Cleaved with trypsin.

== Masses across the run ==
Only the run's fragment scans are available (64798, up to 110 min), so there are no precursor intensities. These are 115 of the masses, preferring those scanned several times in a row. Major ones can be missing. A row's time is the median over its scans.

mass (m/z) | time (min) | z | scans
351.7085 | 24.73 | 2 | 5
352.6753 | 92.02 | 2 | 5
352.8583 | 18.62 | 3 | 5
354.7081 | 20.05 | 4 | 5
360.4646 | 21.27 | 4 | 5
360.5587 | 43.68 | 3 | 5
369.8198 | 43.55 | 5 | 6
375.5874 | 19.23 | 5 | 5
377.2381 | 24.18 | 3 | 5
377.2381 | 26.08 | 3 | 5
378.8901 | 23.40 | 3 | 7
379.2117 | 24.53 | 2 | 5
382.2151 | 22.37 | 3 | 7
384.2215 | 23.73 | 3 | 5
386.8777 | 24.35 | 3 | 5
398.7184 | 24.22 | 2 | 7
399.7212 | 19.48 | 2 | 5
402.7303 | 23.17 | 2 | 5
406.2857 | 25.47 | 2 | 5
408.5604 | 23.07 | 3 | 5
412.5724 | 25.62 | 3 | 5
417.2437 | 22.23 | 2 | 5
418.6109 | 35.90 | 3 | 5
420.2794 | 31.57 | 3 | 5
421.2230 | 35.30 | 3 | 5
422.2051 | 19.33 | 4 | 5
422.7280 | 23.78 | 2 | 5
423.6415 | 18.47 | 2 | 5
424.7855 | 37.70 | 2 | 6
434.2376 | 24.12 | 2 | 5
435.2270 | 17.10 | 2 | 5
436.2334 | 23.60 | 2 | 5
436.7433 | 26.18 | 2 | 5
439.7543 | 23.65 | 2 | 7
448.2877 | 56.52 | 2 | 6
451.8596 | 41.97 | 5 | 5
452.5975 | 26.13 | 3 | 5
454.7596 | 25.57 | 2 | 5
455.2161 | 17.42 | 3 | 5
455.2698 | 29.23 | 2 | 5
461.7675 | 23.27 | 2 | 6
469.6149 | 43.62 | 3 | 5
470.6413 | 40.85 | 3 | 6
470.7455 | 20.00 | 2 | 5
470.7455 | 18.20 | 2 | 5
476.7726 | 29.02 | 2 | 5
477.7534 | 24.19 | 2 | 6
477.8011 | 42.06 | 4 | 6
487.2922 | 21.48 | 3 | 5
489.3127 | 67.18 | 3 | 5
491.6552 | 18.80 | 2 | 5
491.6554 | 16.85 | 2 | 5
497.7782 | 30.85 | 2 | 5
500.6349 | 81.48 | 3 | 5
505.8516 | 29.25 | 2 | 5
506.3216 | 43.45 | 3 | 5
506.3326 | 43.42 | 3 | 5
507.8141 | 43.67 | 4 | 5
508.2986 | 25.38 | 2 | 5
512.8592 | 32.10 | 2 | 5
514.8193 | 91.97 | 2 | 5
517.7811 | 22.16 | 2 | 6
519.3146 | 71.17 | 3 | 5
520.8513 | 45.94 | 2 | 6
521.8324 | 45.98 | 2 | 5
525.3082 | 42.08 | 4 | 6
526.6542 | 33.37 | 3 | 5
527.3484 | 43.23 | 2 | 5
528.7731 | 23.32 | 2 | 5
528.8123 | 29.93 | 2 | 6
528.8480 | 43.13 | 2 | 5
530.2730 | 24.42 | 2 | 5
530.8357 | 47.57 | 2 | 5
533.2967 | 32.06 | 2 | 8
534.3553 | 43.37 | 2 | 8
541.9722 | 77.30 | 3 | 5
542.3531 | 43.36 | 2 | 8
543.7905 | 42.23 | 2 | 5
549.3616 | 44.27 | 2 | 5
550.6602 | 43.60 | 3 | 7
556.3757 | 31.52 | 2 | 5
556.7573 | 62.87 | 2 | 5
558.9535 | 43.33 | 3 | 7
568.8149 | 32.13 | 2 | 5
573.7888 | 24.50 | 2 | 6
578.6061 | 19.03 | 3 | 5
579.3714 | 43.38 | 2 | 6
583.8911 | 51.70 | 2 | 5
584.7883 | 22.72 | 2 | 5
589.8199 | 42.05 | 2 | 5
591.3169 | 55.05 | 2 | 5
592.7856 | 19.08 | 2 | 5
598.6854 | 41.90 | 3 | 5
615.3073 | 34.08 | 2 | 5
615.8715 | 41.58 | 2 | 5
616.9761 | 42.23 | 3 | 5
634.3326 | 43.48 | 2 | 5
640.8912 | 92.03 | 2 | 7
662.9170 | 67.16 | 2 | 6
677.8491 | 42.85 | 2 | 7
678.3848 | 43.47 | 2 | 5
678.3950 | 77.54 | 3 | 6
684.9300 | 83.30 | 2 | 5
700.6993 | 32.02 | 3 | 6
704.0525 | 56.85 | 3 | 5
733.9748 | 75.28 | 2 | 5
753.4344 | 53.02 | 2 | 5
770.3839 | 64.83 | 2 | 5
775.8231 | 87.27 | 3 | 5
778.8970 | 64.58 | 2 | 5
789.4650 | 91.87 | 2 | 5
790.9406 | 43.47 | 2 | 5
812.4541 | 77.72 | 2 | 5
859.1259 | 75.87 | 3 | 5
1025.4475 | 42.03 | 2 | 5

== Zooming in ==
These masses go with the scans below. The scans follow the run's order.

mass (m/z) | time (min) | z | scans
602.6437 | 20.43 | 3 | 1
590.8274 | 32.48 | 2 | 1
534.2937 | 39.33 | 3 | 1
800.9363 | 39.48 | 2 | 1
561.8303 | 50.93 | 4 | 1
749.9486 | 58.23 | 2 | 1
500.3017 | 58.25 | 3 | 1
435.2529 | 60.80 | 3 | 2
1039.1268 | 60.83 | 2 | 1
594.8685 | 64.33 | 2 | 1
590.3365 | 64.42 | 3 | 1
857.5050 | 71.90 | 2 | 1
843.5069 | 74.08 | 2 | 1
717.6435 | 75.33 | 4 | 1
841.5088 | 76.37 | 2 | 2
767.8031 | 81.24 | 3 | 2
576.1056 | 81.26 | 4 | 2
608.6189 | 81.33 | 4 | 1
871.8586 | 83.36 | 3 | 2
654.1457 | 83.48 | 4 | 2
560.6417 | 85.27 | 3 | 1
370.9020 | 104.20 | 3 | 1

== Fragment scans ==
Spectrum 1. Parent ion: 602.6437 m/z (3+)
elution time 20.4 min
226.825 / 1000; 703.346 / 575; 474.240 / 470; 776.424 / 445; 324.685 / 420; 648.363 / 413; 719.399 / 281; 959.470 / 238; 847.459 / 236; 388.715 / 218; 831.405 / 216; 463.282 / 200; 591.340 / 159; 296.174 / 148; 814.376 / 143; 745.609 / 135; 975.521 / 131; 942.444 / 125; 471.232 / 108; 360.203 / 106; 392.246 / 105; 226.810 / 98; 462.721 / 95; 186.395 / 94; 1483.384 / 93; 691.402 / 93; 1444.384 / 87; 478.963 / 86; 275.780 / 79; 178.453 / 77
First choice: [TMTpro]-SAQGAGAQQTQGGGQR, secure
Peak identities: 360.203 is y3+; 392.246 is b1+; 463.282 is b2+; 471.232 is y9-H2O++; 474.240 is y5+; 591.340 is b3+; 648.363 is b4+; 691.402 is a5+; 703.346 is y7+; 719.399 is b5+; 776.424 is b6+; 814.376 is y8-NH3+; 831.405 is y8+; 847.459 is b7+; 942.444 is y9-NH3+; 959.470 is y9+; 975.521 is b8+

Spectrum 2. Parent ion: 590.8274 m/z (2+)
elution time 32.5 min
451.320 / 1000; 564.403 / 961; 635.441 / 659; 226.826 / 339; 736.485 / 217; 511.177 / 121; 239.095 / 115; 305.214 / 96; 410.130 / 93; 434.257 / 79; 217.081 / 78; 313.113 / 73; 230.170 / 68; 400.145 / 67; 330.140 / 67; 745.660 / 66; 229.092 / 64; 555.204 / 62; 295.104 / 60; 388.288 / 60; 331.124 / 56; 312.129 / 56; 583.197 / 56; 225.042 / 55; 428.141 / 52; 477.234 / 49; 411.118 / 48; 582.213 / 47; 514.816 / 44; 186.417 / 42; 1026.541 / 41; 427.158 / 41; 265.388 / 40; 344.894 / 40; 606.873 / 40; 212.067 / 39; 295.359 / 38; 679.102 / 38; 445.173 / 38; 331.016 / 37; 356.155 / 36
First choice: TDNNTALK[TMTpro], secure
Peak identities: 217.081 is b2+; 229.092 is NN internal; 305.214 is intact tag; 312.129 is NNT-H2O internal; 313.113 is b3-H2O+; 330.140 is NNT internal; 331.124 is b3+; 427.158 is b4-H2O+; 428.141 is b4-NH3+; 451.320 is y1+; 564.403 is y2+; 635.441 is y3+; 736.485 is y4+

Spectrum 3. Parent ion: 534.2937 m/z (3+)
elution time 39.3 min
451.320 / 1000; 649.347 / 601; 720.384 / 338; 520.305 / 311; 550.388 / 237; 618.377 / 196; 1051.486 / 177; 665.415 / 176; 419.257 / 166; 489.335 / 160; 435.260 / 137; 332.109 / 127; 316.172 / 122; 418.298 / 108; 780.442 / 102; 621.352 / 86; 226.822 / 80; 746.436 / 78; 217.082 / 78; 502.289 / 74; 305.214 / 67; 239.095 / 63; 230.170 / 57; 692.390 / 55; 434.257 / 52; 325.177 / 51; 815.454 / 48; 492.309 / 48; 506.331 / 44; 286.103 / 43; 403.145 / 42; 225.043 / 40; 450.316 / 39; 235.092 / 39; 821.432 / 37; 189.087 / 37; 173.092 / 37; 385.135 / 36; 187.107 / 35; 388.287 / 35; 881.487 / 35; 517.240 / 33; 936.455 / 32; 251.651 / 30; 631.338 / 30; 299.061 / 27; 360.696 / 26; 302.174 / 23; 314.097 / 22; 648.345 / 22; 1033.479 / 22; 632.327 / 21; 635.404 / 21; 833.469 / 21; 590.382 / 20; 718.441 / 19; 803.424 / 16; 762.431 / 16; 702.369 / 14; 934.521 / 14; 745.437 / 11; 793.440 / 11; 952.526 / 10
First choice: [TMTpro]-NTEATDDVK[TMTpro], secure
Peak identities: 173.092 is AT internal; 189.087 is TD-CO internal; 217.082 is TD internal; 305.214 is intact tag; 314.097 is TDD-H2O internal; 332.109 is TDD internal; 403.145 is ATDD internal; 419.257 is b1+; 451.320 is y1+; 492.309 is a2+; 502.289 is b2-H2O+; 520.305 is b2+; 550.388 is y2+; 621.352 is a3+; 631.338 is b3-H2O+; 632.327 is b3-NH3+; 649.347 is b3+; 665.415 is y3+; 692.390 is a4+; 702.369 is b4-H2O+; 720.384 is b4+; 762.431 is y4-H2O+; 780.442 is y4+; 793.440 is a5+; 803.424 is b5-H2O+; 821.432 is b5+; 881.487 is y5+; 934.521 is y6-H2O+; 936.455 is b6+; 952.526 is y6+; 1033.479 is b7-H2O+; 1051.486 is b7+

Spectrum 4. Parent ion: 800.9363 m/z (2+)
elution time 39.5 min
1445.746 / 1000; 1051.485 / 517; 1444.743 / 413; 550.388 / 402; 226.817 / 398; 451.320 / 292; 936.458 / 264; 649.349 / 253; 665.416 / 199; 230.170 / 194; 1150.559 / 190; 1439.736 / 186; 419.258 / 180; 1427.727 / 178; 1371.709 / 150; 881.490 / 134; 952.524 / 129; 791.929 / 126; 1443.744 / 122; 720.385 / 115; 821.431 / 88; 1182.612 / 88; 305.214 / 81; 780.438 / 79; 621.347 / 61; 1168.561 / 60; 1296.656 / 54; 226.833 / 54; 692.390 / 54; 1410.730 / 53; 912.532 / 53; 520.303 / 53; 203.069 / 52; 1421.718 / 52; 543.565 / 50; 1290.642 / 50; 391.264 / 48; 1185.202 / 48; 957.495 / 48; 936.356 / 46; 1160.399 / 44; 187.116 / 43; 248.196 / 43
Same neutral mass as scan 3, at another charge and at about the same time. The peaks in common include scan 3's b6+, b7+, y1+, y2+, y3+, y4+, y5+ and y6+.
First choice: [TMTpro]-NTEATDDVK[TMTpro], secure
Peak identities: 305.214 is intact tag; 391.264 is a1+; 419.258 is b1+; 451.320 is y1+; 520.303 is b2+; 550.388 is y2+; 621.347 is a3+; 649.349 is b3+; 665.416 is y3+; 692.390 is a4+; 720.385 is b4+; 780.438 is y4+; 791.929 is prec-H2O++; 821.431 is b5+; 881.490 is y5+; 936.458 is b6+; 952.524 is y6+; 1051.485 is b7+; 1150.559 is b8+; 1182.612 is y8+

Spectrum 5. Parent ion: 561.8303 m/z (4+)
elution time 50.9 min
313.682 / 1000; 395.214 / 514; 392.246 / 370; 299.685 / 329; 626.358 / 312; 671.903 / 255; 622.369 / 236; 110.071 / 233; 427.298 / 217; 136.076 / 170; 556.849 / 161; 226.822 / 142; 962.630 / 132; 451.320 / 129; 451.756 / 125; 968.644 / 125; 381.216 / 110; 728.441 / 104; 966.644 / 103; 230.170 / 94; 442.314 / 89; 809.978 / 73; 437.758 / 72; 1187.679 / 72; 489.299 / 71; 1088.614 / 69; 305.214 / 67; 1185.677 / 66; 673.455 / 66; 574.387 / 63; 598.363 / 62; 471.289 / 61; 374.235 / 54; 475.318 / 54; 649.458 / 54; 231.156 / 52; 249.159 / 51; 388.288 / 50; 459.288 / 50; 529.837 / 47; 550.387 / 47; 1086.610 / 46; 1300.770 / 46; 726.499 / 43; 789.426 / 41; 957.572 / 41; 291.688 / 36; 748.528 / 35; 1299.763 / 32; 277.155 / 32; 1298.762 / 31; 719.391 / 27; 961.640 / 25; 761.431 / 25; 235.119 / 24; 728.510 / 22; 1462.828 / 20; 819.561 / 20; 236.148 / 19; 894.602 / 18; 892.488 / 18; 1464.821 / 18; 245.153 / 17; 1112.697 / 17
First choice: [TMTpro]-SPHYIVMNDK[TMTpro]K[TMTpro], secure
Peak identities: 110.071 is immonium H; 136.076 is immonium Y; 235.119 is PH internal; 249.159 is YI-CO internal; 277.155 is YI internal; 305.214 is intact tag; 313.682 is b3++; 392.246 is b1+; 395.214 is b4++; 442.314 is y2++; 451.320 is y1+; 451.756 is b5++; 471.289 is b2-H2O+; 489.299 is b2+; 556.849 is y4++; 598.363 is a3+; 622.369 is y5++; 626.358 is b3+; 671.903 is y6++; 728.441 is y7++; 761.431 is a4+; 789.426 is b4+; 809.978 is y8++; 1112.697 is y4+

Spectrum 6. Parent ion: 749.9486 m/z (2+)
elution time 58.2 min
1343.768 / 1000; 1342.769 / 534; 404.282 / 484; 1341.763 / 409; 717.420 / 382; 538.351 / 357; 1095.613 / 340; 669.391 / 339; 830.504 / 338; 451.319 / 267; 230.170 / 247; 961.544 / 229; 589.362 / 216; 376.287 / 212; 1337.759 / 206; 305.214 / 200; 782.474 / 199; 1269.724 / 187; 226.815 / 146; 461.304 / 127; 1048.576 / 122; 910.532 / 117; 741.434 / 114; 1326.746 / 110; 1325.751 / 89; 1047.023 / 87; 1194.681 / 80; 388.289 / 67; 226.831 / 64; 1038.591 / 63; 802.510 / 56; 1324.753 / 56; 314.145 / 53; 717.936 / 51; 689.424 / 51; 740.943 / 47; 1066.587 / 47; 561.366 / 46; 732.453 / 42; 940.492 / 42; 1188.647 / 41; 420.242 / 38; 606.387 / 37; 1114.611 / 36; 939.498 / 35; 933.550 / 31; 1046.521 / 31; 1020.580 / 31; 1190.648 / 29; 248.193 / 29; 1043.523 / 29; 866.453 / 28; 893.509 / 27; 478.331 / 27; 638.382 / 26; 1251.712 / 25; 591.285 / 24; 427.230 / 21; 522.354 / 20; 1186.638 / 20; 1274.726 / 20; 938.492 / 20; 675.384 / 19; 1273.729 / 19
First choice: [TMTpro]-VGQQLMSK[TMTpro], secure
Peak identities: 305.214 is intact tag; 314.145 is GQQ internal; 376.287 is a1+; 404.282 is b1+; 427.230 is GQQL internal; 451.319 is y1+; 461.304 is b2+; 538.351 is y2+; 561.366 is a3+; 589.362 is b3+; 669.391 is y3+; 689.424 is a4+; 717.420 is b4+; 740.943 is prec-H2O++; 741.434 is prec-NH3++; 782.474 is y4+; 802.510 is a5+; 830.504 is b5+; 893.509 is y5-NH3+; 910.532 is y5+; 933.550 is a6+; 961.544 is b6+; 1020.580 is y6-H2O+; 1038.591 is y6+; 1048.576 is b7+; 1095.613 is y7+

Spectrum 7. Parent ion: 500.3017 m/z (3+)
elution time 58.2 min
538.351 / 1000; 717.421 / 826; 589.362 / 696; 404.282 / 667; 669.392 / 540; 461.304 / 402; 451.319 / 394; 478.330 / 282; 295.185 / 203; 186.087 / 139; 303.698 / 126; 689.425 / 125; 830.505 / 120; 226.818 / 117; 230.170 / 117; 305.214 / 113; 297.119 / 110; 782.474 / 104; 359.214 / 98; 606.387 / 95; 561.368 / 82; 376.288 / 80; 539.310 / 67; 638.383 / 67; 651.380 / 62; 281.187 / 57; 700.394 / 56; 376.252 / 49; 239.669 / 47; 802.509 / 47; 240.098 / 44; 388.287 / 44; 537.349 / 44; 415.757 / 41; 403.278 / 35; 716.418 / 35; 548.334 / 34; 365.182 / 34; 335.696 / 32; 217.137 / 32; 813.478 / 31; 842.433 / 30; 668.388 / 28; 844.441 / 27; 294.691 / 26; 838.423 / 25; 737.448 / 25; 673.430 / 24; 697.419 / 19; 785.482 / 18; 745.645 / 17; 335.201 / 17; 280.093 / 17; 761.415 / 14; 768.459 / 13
The same neutral mass as scan 6, in a different charge state and at about the same time. Shared peaks include that scan's b2+, b3+, b4+, b5+, y1+, y2+, y3+ and y4+.
First choice: [TMTpro]-VGQQLMSK[TMTpro], secure
Peak identities: 186.087 is GQ internal; 305.214 is intact tag; 335.201 is y3++; 376.288 is a1+; 404.282 is b1+; 451.319 is y1+; 461.304 is b2+; 538.351 is y2+; 539.310 is y7-H2O++; 561.368 is a3+; 589.362 is b3+; 651.380 is y3-H2O+; 669.392 is y3+; 689.425 is a4+; 700.394 is b4-NH3+; 717.421 is b4+; 782.474 is y4+; 802.509 is a5+; 813.478 is b5-NH3+; 830.505 is b5+

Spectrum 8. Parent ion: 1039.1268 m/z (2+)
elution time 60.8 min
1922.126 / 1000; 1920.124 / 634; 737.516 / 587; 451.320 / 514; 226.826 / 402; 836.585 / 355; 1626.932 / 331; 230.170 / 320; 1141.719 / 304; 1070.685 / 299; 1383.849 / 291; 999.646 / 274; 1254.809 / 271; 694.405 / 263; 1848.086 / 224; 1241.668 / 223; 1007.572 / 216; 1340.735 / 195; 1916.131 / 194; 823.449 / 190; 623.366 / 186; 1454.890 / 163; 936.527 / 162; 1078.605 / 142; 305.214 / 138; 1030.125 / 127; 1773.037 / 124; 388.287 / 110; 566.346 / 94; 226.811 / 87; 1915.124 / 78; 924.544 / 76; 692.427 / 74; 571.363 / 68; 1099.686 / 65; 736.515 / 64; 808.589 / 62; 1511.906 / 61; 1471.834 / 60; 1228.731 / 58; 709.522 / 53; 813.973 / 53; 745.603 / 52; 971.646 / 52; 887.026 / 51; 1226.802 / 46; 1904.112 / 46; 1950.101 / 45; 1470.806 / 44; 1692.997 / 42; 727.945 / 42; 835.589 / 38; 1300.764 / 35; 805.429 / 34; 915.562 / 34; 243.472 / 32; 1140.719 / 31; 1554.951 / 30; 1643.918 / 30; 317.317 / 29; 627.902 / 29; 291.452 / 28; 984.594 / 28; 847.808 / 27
First choice: [TMTpro]-K[TMTpro]VYAAIEAGDK[TMTpro], secure
Peak identities: 305.214 is intact tag; 451.320 is y1+; 566.346 is y2+; 571.363 is b5++; 623.366 is y3+; 627.902 is b6++; 692.427 is b7++; 694.405 is y4+; 709.522 is a1+; 727.945 is b8++; 737.516 is b1+; 805.429 is y5-H2O+; 808.589 is a2+; 813.973 is b10++; 823.449 is y5+; 836.585 is b2+; 936.527 is y6+; 971.646 is a3+; 999.646 is b3+; 1007.572 is y7+; 1030.125 is prec-H2O++; 1070.685 is b4+; 1078.605 is y8+; 1141.719 is b5+; 1226.802 is a6+; 1241.668 is y9+; 1254.809 is b6+; 1340.735 is y10+; 1383.849 is b7+; 1454.890 is b8+; 1511.906 is b9+; 1626.932 is b10+

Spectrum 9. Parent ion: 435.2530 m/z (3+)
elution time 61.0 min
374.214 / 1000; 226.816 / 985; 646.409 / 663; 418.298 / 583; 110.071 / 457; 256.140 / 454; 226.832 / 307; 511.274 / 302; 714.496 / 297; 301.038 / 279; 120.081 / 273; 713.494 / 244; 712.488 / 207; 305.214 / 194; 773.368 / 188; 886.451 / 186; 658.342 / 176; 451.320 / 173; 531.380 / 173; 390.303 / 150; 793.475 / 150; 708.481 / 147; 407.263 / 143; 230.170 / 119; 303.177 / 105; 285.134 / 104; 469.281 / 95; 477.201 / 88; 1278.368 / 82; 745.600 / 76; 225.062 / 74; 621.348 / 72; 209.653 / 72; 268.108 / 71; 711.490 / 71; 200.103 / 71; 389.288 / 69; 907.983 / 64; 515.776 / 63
First choice: [TMTpro]-LLDFHAQR, secure
Peak identities: 110.071 is immonium H; 120.081 is immonium F; 200.103 is AQ internal; 256.140 is y4++; 285.134 is FH internal; 303.177 is y2+; 305.214 is intact tag; 374.214 is y3+; 390.303 is a1+; 418.298 is b1+; 511.274 is y4+; 531.380 is b2+; 646.409 is b3+; 658.342 is y5+; 773.368 is y6+; 793.475 is b4+; 886.451 is y7+

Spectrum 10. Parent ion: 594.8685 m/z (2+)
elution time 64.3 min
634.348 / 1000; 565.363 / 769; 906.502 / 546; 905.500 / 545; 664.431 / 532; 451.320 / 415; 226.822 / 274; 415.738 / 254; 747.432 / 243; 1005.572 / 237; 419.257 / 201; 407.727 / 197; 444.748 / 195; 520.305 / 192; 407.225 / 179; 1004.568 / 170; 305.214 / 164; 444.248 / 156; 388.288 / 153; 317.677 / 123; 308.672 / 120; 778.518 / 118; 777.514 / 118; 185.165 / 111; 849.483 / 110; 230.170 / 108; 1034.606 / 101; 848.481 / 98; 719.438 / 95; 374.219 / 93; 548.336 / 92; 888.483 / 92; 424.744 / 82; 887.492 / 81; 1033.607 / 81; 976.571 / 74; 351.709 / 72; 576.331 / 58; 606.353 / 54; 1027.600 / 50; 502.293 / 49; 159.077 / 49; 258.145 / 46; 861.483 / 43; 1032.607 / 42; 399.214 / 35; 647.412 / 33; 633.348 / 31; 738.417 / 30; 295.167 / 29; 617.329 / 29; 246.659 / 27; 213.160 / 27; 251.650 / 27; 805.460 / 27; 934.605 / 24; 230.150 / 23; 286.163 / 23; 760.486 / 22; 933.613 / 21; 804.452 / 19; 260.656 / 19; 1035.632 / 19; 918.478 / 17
First choice: unassigned

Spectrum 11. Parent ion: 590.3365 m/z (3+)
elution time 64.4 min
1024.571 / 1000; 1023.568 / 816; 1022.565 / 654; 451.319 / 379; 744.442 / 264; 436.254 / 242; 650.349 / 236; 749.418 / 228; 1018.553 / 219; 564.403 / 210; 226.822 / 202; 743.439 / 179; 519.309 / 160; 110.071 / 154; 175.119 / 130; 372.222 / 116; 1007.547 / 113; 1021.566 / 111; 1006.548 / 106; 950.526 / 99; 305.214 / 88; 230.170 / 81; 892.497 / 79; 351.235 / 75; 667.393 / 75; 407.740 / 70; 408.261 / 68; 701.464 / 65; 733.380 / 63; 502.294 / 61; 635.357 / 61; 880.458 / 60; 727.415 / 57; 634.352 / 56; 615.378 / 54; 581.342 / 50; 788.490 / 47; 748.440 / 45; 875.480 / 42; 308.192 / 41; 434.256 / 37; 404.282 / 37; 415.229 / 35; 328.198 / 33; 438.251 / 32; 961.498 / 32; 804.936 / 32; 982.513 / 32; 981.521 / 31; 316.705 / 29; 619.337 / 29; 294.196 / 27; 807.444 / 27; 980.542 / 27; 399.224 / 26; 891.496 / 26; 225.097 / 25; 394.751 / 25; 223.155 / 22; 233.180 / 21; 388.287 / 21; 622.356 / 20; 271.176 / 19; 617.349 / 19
First choice: [TMTpro]-VDMVMTSHIK[TMTpro], secure
Peak identities: 110.071 is immonium H; 305.214 is intact tag; 351.235 is y3++; 394.751 is y4++; 404.282 is b1+; 451.319 is y1+; 519.309 is b2+; 564.403 is y2+; 622.356 is a3+; 650.349 is b3+; 701.464 is y3+; 749.418 is b4+; 788.490 is y4+; 880.458 is b5+

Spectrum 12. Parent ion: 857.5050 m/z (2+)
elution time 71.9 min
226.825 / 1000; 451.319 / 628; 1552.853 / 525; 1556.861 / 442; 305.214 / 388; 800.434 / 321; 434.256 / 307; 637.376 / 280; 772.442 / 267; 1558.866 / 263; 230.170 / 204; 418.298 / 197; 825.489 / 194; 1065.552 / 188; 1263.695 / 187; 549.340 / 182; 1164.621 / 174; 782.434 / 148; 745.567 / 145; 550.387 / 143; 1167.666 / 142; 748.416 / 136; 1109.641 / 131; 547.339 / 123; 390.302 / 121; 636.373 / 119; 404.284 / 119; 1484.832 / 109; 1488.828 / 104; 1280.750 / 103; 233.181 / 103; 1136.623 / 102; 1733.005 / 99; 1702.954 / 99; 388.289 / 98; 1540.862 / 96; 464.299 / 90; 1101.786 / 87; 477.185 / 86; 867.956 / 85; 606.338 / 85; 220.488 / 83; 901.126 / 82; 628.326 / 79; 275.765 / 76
First choice: [TMTpro]-EIGGSVW[Dioxidation]VVK[TMTpro], probable
Peak identities: 305.214 is intact tag; 434.256 is b1+; 451.319 is y1+; 547.339 is b2+; 550.387 is y2+; 748.416 is b5+; 1065.552 is b7+; 1136.623 is a8+; 1164.621 is b8+; 1167.666 is y8+; 1263.695 is b9+; 1280.750 is y9+

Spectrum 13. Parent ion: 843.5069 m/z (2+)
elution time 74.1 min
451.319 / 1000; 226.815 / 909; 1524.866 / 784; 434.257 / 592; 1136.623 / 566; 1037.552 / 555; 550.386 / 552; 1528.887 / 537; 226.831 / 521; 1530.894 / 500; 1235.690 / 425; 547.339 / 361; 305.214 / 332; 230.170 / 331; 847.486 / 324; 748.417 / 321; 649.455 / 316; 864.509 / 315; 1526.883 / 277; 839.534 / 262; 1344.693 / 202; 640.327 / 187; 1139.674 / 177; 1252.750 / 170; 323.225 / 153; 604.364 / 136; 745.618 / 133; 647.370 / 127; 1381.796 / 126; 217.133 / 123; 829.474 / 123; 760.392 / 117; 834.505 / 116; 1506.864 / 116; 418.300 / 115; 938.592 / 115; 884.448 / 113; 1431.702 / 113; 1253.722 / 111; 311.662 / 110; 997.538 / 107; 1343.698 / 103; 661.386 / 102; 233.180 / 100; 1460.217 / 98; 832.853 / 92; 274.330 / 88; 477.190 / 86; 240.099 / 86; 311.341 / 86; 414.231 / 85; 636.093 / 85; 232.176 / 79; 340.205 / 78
Compared with scan 12, the neutral mass is about 28.00 Da lighter. Recurring here: scan 12's b1+, b2+, b5+, y1+ and y2+. Moved by the same mass: scan 12's b7+ to 1037.552, b8+ to 1136.623, b9+ to 1235.690, y8+ to 1139.674, y9+ to 1252.750.
First choice: [TMTpro]-EIGGSVW[Trp->Kynurenin]VVK[TMTpro], probable
Peak identities: 305.214 is intact tag; 434.257 is b1+; 451.319 is y1+; 547.339 is b2+; 550.386 is y2+; 604.364 is b3+; 649.455 is y3+; 661.386 is b4+; 748.417 is b5+; 829.474 is b6-H2O+; 834.505 is prec-H2O++; 839.534 is y4+; 847.486 is b6+; 938.592 is y5+; 1037.552 is b7+; 1136.623 is b8+; 1139.674 is y8+; 1235.690 is b9+; 1252.750 is y9+

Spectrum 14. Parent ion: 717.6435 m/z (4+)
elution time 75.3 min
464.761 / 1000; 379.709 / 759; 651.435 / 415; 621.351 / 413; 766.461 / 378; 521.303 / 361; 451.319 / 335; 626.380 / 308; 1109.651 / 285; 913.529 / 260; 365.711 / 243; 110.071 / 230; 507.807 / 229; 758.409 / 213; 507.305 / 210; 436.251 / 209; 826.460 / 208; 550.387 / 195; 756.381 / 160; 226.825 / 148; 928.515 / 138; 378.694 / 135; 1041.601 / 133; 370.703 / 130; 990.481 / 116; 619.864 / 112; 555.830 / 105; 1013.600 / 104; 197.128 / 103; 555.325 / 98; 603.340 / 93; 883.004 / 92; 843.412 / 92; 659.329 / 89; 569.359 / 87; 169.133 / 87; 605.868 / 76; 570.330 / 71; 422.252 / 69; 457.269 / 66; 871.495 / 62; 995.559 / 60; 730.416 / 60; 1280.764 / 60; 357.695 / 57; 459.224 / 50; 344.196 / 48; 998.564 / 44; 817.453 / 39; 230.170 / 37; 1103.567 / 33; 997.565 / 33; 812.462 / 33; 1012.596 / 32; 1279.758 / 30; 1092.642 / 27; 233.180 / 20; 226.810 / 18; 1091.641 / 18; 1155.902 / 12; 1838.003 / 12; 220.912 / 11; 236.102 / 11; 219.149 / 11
First choice: [TMTpro]-LTGEK[TMTpro]NPSSELLFSPPMQQR, probable
Peak identities: 378.694 is y6++; 569.359 is b5++; 626.380 is b6++; 659.329 is y5+; 756.381 is y6+; 817.453 is b10-H2O++; 826.460 is b10++; 843.412 is y7+; 883.004 is b11++; 990.481 is y8+; 1103.567 is y9+

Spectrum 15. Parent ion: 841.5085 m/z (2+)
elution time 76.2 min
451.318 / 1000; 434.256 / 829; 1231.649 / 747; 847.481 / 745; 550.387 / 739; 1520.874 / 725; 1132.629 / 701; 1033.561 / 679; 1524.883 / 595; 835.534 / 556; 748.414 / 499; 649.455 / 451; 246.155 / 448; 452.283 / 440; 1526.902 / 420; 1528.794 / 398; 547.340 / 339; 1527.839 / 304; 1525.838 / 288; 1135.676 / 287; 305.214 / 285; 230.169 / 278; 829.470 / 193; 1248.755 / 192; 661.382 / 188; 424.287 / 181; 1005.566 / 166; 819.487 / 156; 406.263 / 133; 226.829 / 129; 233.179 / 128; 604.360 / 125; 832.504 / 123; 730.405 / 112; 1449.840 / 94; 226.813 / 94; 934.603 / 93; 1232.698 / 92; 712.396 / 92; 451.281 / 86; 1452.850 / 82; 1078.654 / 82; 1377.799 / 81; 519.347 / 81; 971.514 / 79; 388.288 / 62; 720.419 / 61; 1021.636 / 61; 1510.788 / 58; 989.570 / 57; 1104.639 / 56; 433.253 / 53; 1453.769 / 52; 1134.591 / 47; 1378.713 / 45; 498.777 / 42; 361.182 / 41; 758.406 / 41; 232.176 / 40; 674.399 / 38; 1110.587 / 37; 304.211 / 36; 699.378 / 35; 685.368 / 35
Against scan 13, this peptide measures about 4.00 Da lighter. Recurring here: scan 13's b2+, b3+, b4+, b5+, b6+, y1+, y2+ and y3+. Moved by the same mass: that scan's b7+ to 1033.561, b8+ to 1132.629, y4+ to 835.534, y5+ to 934.603, y8+ to 1135.676.
First choice: [TMTpro]-EIGGSVWVVK[TMTpro], secure
Peak identities: 305.214 is intact tag; 406.263 is a1+; 434.256 is b1+; 451.318 is y1+; 519.347 is a2+; 547.340 is b2+; 550.387 is y2+; 604.360 is b3+; 649.455 is y3+; 661.382 is b4+; 720.419 is a5+; 730.405 is b5-H2O+; 748.414 is b5+; 819.487 is a6+; 829.470 is b6-H2O+; 832.504 is prec-H2O++; 835.534 is y4+; 847.481 is b6+; 934.603 is y5+; 1005.566 is a7+; 1021.636 is y6+; 1033.561 is b7+; 1078.654 is y7+; 1104.639 is a8+; 1132.629 is b8+; 1135.676 is y8+; 1248.755 is y9+
Likely also present: [TMTpro]-FPYVNANVIDAR, 2+, precursor 841.96. Ions: 246.155 is y2+; 361.182 is y3+; 712.396 is b3+; 1110.587 is b7+; 1134.591 is y10+

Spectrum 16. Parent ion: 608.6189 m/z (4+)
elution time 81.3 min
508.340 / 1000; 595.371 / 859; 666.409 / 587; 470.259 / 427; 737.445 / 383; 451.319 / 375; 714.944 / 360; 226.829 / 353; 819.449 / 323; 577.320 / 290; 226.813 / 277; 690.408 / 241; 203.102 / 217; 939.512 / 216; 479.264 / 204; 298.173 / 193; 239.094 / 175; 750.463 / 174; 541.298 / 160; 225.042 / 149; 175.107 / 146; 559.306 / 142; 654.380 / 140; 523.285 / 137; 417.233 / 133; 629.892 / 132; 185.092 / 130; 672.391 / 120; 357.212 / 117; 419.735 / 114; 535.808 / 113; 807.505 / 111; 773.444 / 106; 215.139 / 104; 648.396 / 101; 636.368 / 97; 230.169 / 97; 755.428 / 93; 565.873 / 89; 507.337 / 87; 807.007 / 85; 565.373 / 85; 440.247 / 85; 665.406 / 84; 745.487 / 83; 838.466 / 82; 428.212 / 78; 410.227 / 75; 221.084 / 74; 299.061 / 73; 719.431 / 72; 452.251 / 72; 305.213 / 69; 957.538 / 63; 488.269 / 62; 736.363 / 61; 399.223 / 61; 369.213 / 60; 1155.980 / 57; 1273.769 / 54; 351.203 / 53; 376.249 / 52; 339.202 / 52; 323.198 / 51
First choice: [TMTpro]-ASNLELAGLEGIRPLAAK[TMTpro], secure
Peak identities: 305.213 is intact tag; 376.249 is b1+; 451.319 is y1+; 470.259 is NLEL internal; 565.373 is y8++; 565.873 is y8++ isotope; 577.320 is b3+; 629.892 is y9++; 672.391 is b4-H2O+; 690.408 is b4+; 714.944 is y11++; 750.463 is y12++; 807.007 is y13++; 807.505 is y13++ isotope; 819.449 is b5+

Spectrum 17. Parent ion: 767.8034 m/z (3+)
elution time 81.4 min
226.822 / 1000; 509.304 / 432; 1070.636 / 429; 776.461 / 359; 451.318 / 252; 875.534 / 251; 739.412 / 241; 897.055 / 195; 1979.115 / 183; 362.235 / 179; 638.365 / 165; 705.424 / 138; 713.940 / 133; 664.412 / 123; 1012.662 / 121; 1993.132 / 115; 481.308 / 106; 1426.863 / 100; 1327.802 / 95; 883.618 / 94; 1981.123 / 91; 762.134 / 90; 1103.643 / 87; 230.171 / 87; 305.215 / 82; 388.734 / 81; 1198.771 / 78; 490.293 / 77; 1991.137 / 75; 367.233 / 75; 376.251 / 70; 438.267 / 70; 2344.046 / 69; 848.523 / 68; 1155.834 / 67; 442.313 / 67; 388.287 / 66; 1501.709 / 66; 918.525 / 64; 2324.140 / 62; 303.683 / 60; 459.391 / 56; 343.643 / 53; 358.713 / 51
First choice: [TMTpro]-GFPVAVVESVEK[TMTpro]K[TMTpro], secure
Peak identities: 305.215 is intact tag; 362.235 is b1+; 367.233 is PVAV internal; 442.313 is y2++; 451.318 is y1+; 481.308 is a2+; 509.304 is b2+; 664.412 is y6++; 705.424 is b4+; 713.940 is y7++; 762.134 is prec-NH3+++; 776.461 is b5+; 848.523 is y10++; 875.534 is b6+; 883.618 is y2+; 897.055 is y11++; 1012.662 is y3+; 1103.643 is b8+; 1198.771 is y5+; 1327.802 is y6+; 1426.863 is y7+

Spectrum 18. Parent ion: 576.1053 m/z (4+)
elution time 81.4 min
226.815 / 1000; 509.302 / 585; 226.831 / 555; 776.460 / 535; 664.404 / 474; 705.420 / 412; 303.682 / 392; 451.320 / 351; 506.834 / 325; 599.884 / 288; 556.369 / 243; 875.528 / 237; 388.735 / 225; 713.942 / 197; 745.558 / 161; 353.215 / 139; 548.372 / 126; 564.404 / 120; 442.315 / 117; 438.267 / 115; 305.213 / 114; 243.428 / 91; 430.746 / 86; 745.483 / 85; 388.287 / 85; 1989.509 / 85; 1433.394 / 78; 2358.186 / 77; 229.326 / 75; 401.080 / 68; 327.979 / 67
The same neutral mass as scan 17, at another charge and at about the same time. The peaks in common include scan 17's b2+, b4+, b5+, b6+, y1+, y2++, y6++ and y7++.
First choice: [TMTpro]-GFPVAVVESVEK[TMTpro]K[TMTpro], secure
Peak identities: 305.213 is intact tag; 442.315 is y2++; 451.320 is y1+; 506.834 is y3++; 509.302 is b2+; 556.369 is y4++; 599.884 is y5++; 664.404 is y6++; 705.420 is b4+; 713.942 is y7++; 776.460 is b5+; 875.528 is b6+

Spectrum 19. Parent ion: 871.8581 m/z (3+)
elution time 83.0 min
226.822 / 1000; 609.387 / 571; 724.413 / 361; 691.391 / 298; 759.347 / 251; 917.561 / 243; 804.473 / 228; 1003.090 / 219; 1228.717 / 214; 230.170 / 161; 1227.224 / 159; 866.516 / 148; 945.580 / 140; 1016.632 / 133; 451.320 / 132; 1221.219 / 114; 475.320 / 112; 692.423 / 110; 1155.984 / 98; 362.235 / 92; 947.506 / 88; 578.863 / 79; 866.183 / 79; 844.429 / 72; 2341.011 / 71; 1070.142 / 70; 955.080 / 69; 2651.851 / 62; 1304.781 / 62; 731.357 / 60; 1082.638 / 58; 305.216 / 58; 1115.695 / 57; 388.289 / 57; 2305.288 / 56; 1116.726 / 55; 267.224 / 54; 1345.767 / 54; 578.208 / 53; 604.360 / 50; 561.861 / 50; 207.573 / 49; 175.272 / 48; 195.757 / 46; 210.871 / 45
First choice: [TMTpro]-GITDILVVDNLK[TMTpro]DGTK[TMTpro], secure
Peak identities: 362.235 is b1+; 451.320 is y1+; 475.320 is b2+; 578.863 is y5++; 609.387 is y3+; 691.391 is b4+; 692.423 is y7++; 724.413 is y4+; 804.473 is b5+; 866.183 is prec-NH3+++; 866.516 is prec-NH3+++ isotope; 917.561 is b6+; 945.580 is b12++; 1003.090 is b13++; 1016.632 is b7+; 1115.695 is b8+

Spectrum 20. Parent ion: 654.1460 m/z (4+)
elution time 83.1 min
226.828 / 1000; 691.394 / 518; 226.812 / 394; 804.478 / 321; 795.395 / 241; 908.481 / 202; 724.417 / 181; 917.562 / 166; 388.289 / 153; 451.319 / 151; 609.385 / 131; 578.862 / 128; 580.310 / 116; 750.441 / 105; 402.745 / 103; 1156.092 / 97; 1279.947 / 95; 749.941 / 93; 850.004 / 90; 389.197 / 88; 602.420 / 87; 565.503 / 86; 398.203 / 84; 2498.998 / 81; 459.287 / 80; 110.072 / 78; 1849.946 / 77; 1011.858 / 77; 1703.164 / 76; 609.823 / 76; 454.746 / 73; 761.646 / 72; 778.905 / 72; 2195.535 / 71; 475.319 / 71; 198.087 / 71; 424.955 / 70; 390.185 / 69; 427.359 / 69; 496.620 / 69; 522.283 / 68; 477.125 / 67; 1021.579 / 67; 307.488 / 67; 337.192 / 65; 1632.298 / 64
The same neutral mass as scan 19, at another charge and at about the same time. Recurring here: that scan's b2+, b4+, b5+, b6+, y1+, y3+, y4+ and y5++.
First choice: [TMTpro]-GITDILVVDNLK[TMTpro]DGTK[TMTpro], secure
Peak identities: 451.319 is y1+; 475.319 is b2+; 578.862 is y5++; 609.385 is y3+; 691.394 is b4+; 724.417 is y4+; 749.941 is y8++; 750.441 is y8++ isotope; 804.478 is b5+; 917.562 is b6+

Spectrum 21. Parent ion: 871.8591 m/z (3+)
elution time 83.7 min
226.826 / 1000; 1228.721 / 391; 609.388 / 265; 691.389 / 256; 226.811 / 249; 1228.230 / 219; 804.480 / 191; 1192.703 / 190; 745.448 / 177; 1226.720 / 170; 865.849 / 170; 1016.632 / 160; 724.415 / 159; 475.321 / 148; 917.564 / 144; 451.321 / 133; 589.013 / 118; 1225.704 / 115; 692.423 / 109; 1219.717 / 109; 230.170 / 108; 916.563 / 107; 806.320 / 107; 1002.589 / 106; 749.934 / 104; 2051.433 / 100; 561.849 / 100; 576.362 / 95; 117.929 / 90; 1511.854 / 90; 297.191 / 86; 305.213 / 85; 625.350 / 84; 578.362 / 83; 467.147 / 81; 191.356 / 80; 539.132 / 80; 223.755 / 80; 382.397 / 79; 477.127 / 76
Same neutral mass as scan 20, at another charge. Recurring here: scan 20's b2+, b4+, b5+, b6+, y1+, y3+, y4+ and y8++.
First choice: [TMTpro]-GITDILVVDNLK[TMTpro]DGTK[TMTpro], secure
Peak identities: 305.213 is intact tag; 451.321 is y1+; 475.321 is b2+; 576.362 is b3+; 609.388 is y3+; 691.389 is b4+; 692.423 is y7++; 724.415 is y4+; 749.934 is y8++; 804.480 is b5+; 865.849 is prec-H2O+++; 917.564 is b6+; 1016.632 is b7+

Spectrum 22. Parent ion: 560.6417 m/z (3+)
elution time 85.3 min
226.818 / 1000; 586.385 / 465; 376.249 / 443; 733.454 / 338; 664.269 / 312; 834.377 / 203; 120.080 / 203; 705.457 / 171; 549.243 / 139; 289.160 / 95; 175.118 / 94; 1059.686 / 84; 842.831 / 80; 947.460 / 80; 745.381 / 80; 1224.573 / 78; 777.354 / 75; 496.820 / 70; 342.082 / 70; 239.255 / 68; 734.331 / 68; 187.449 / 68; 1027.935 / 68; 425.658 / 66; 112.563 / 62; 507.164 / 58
First choice: [TMTpro]-APLFIGIDMEGGR, secure
Peak identities: 120.080 is immonium F; 175.118 is y1+; 289.160 is y3+; 376.249 is b1+; 549.243 is y5+; 586.385 is b3+; 664.269 is y6+; 705.457 is a4+; 733.454 is b4+; 777.354 is y7+; 834.377 is y8+; 947.460 is y9+

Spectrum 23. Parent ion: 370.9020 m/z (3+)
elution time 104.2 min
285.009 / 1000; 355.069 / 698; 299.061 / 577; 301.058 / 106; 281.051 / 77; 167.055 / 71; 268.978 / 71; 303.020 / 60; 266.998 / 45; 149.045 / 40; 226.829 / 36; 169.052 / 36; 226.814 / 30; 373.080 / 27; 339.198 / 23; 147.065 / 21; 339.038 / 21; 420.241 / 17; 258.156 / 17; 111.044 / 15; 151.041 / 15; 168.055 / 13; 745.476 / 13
First choice: not identified

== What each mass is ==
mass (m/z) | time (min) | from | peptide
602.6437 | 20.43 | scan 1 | [TMTpro]-SAQGAGAQQTQGGGQR
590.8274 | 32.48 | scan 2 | TDNNTALK[TMTpro]
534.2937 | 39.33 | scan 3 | [TMTpro]-NTEATDDVK[TMTpro]
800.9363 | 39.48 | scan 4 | [TMTpro]-NTEATDDVK[TMTpro]
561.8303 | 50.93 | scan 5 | [TMTpro]-SPHYIVMNDK[TMTpro]K[TMTpro]
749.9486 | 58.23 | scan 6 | [TMTpro]-VGQQLMSK[TMTpro]
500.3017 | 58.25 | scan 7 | [TMTpro]-VGQQLMSK[TMTpro]
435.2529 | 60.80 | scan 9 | [TMTpro]-LLDFHAQR
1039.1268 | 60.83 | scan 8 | [TMTpro]-K[TMTpro]VYAAIEAGDK[TMTpro]
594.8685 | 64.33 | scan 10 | not assigned
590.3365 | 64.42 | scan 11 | [TMTpro]-VDMVMTSHIK[TMTpro]
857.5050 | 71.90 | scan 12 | [TMTpro]-EIGGSVW[Dioxidation]VVK[TMTpro]
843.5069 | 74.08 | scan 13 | [TMTpro]-EIGGSVW[Trp->Kynurenin]VVK[TMTpro]
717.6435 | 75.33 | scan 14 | [TMTpro]-LTGEK[TMTpro]NPSSELLFSPPMQQR
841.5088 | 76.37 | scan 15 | [TMTpro]-EIGGSVWVVK[TMTpro]
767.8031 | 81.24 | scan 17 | [TMTpro]-GFPVAVVESVEK[TMTpro]K[TMTpro]
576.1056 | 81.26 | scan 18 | [TMTpro]-GFPVAVVESVEK[TMTpro]K[TMTpro]
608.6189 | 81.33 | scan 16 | [TMTpro]-ASNLELAGLEGIRPLAAK[TMTpro]
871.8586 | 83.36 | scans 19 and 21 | [TMTpro]-GITDILVVDNLK[TMTpro]DGTK[TMTpro]
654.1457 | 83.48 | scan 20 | [TMTpro]-GITDILVVDNLK[TMTpro]DGTK[TMTpro]
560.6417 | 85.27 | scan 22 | [TMTpro]-APLFIGIDMEGGR
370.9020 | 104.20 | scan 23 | not assigned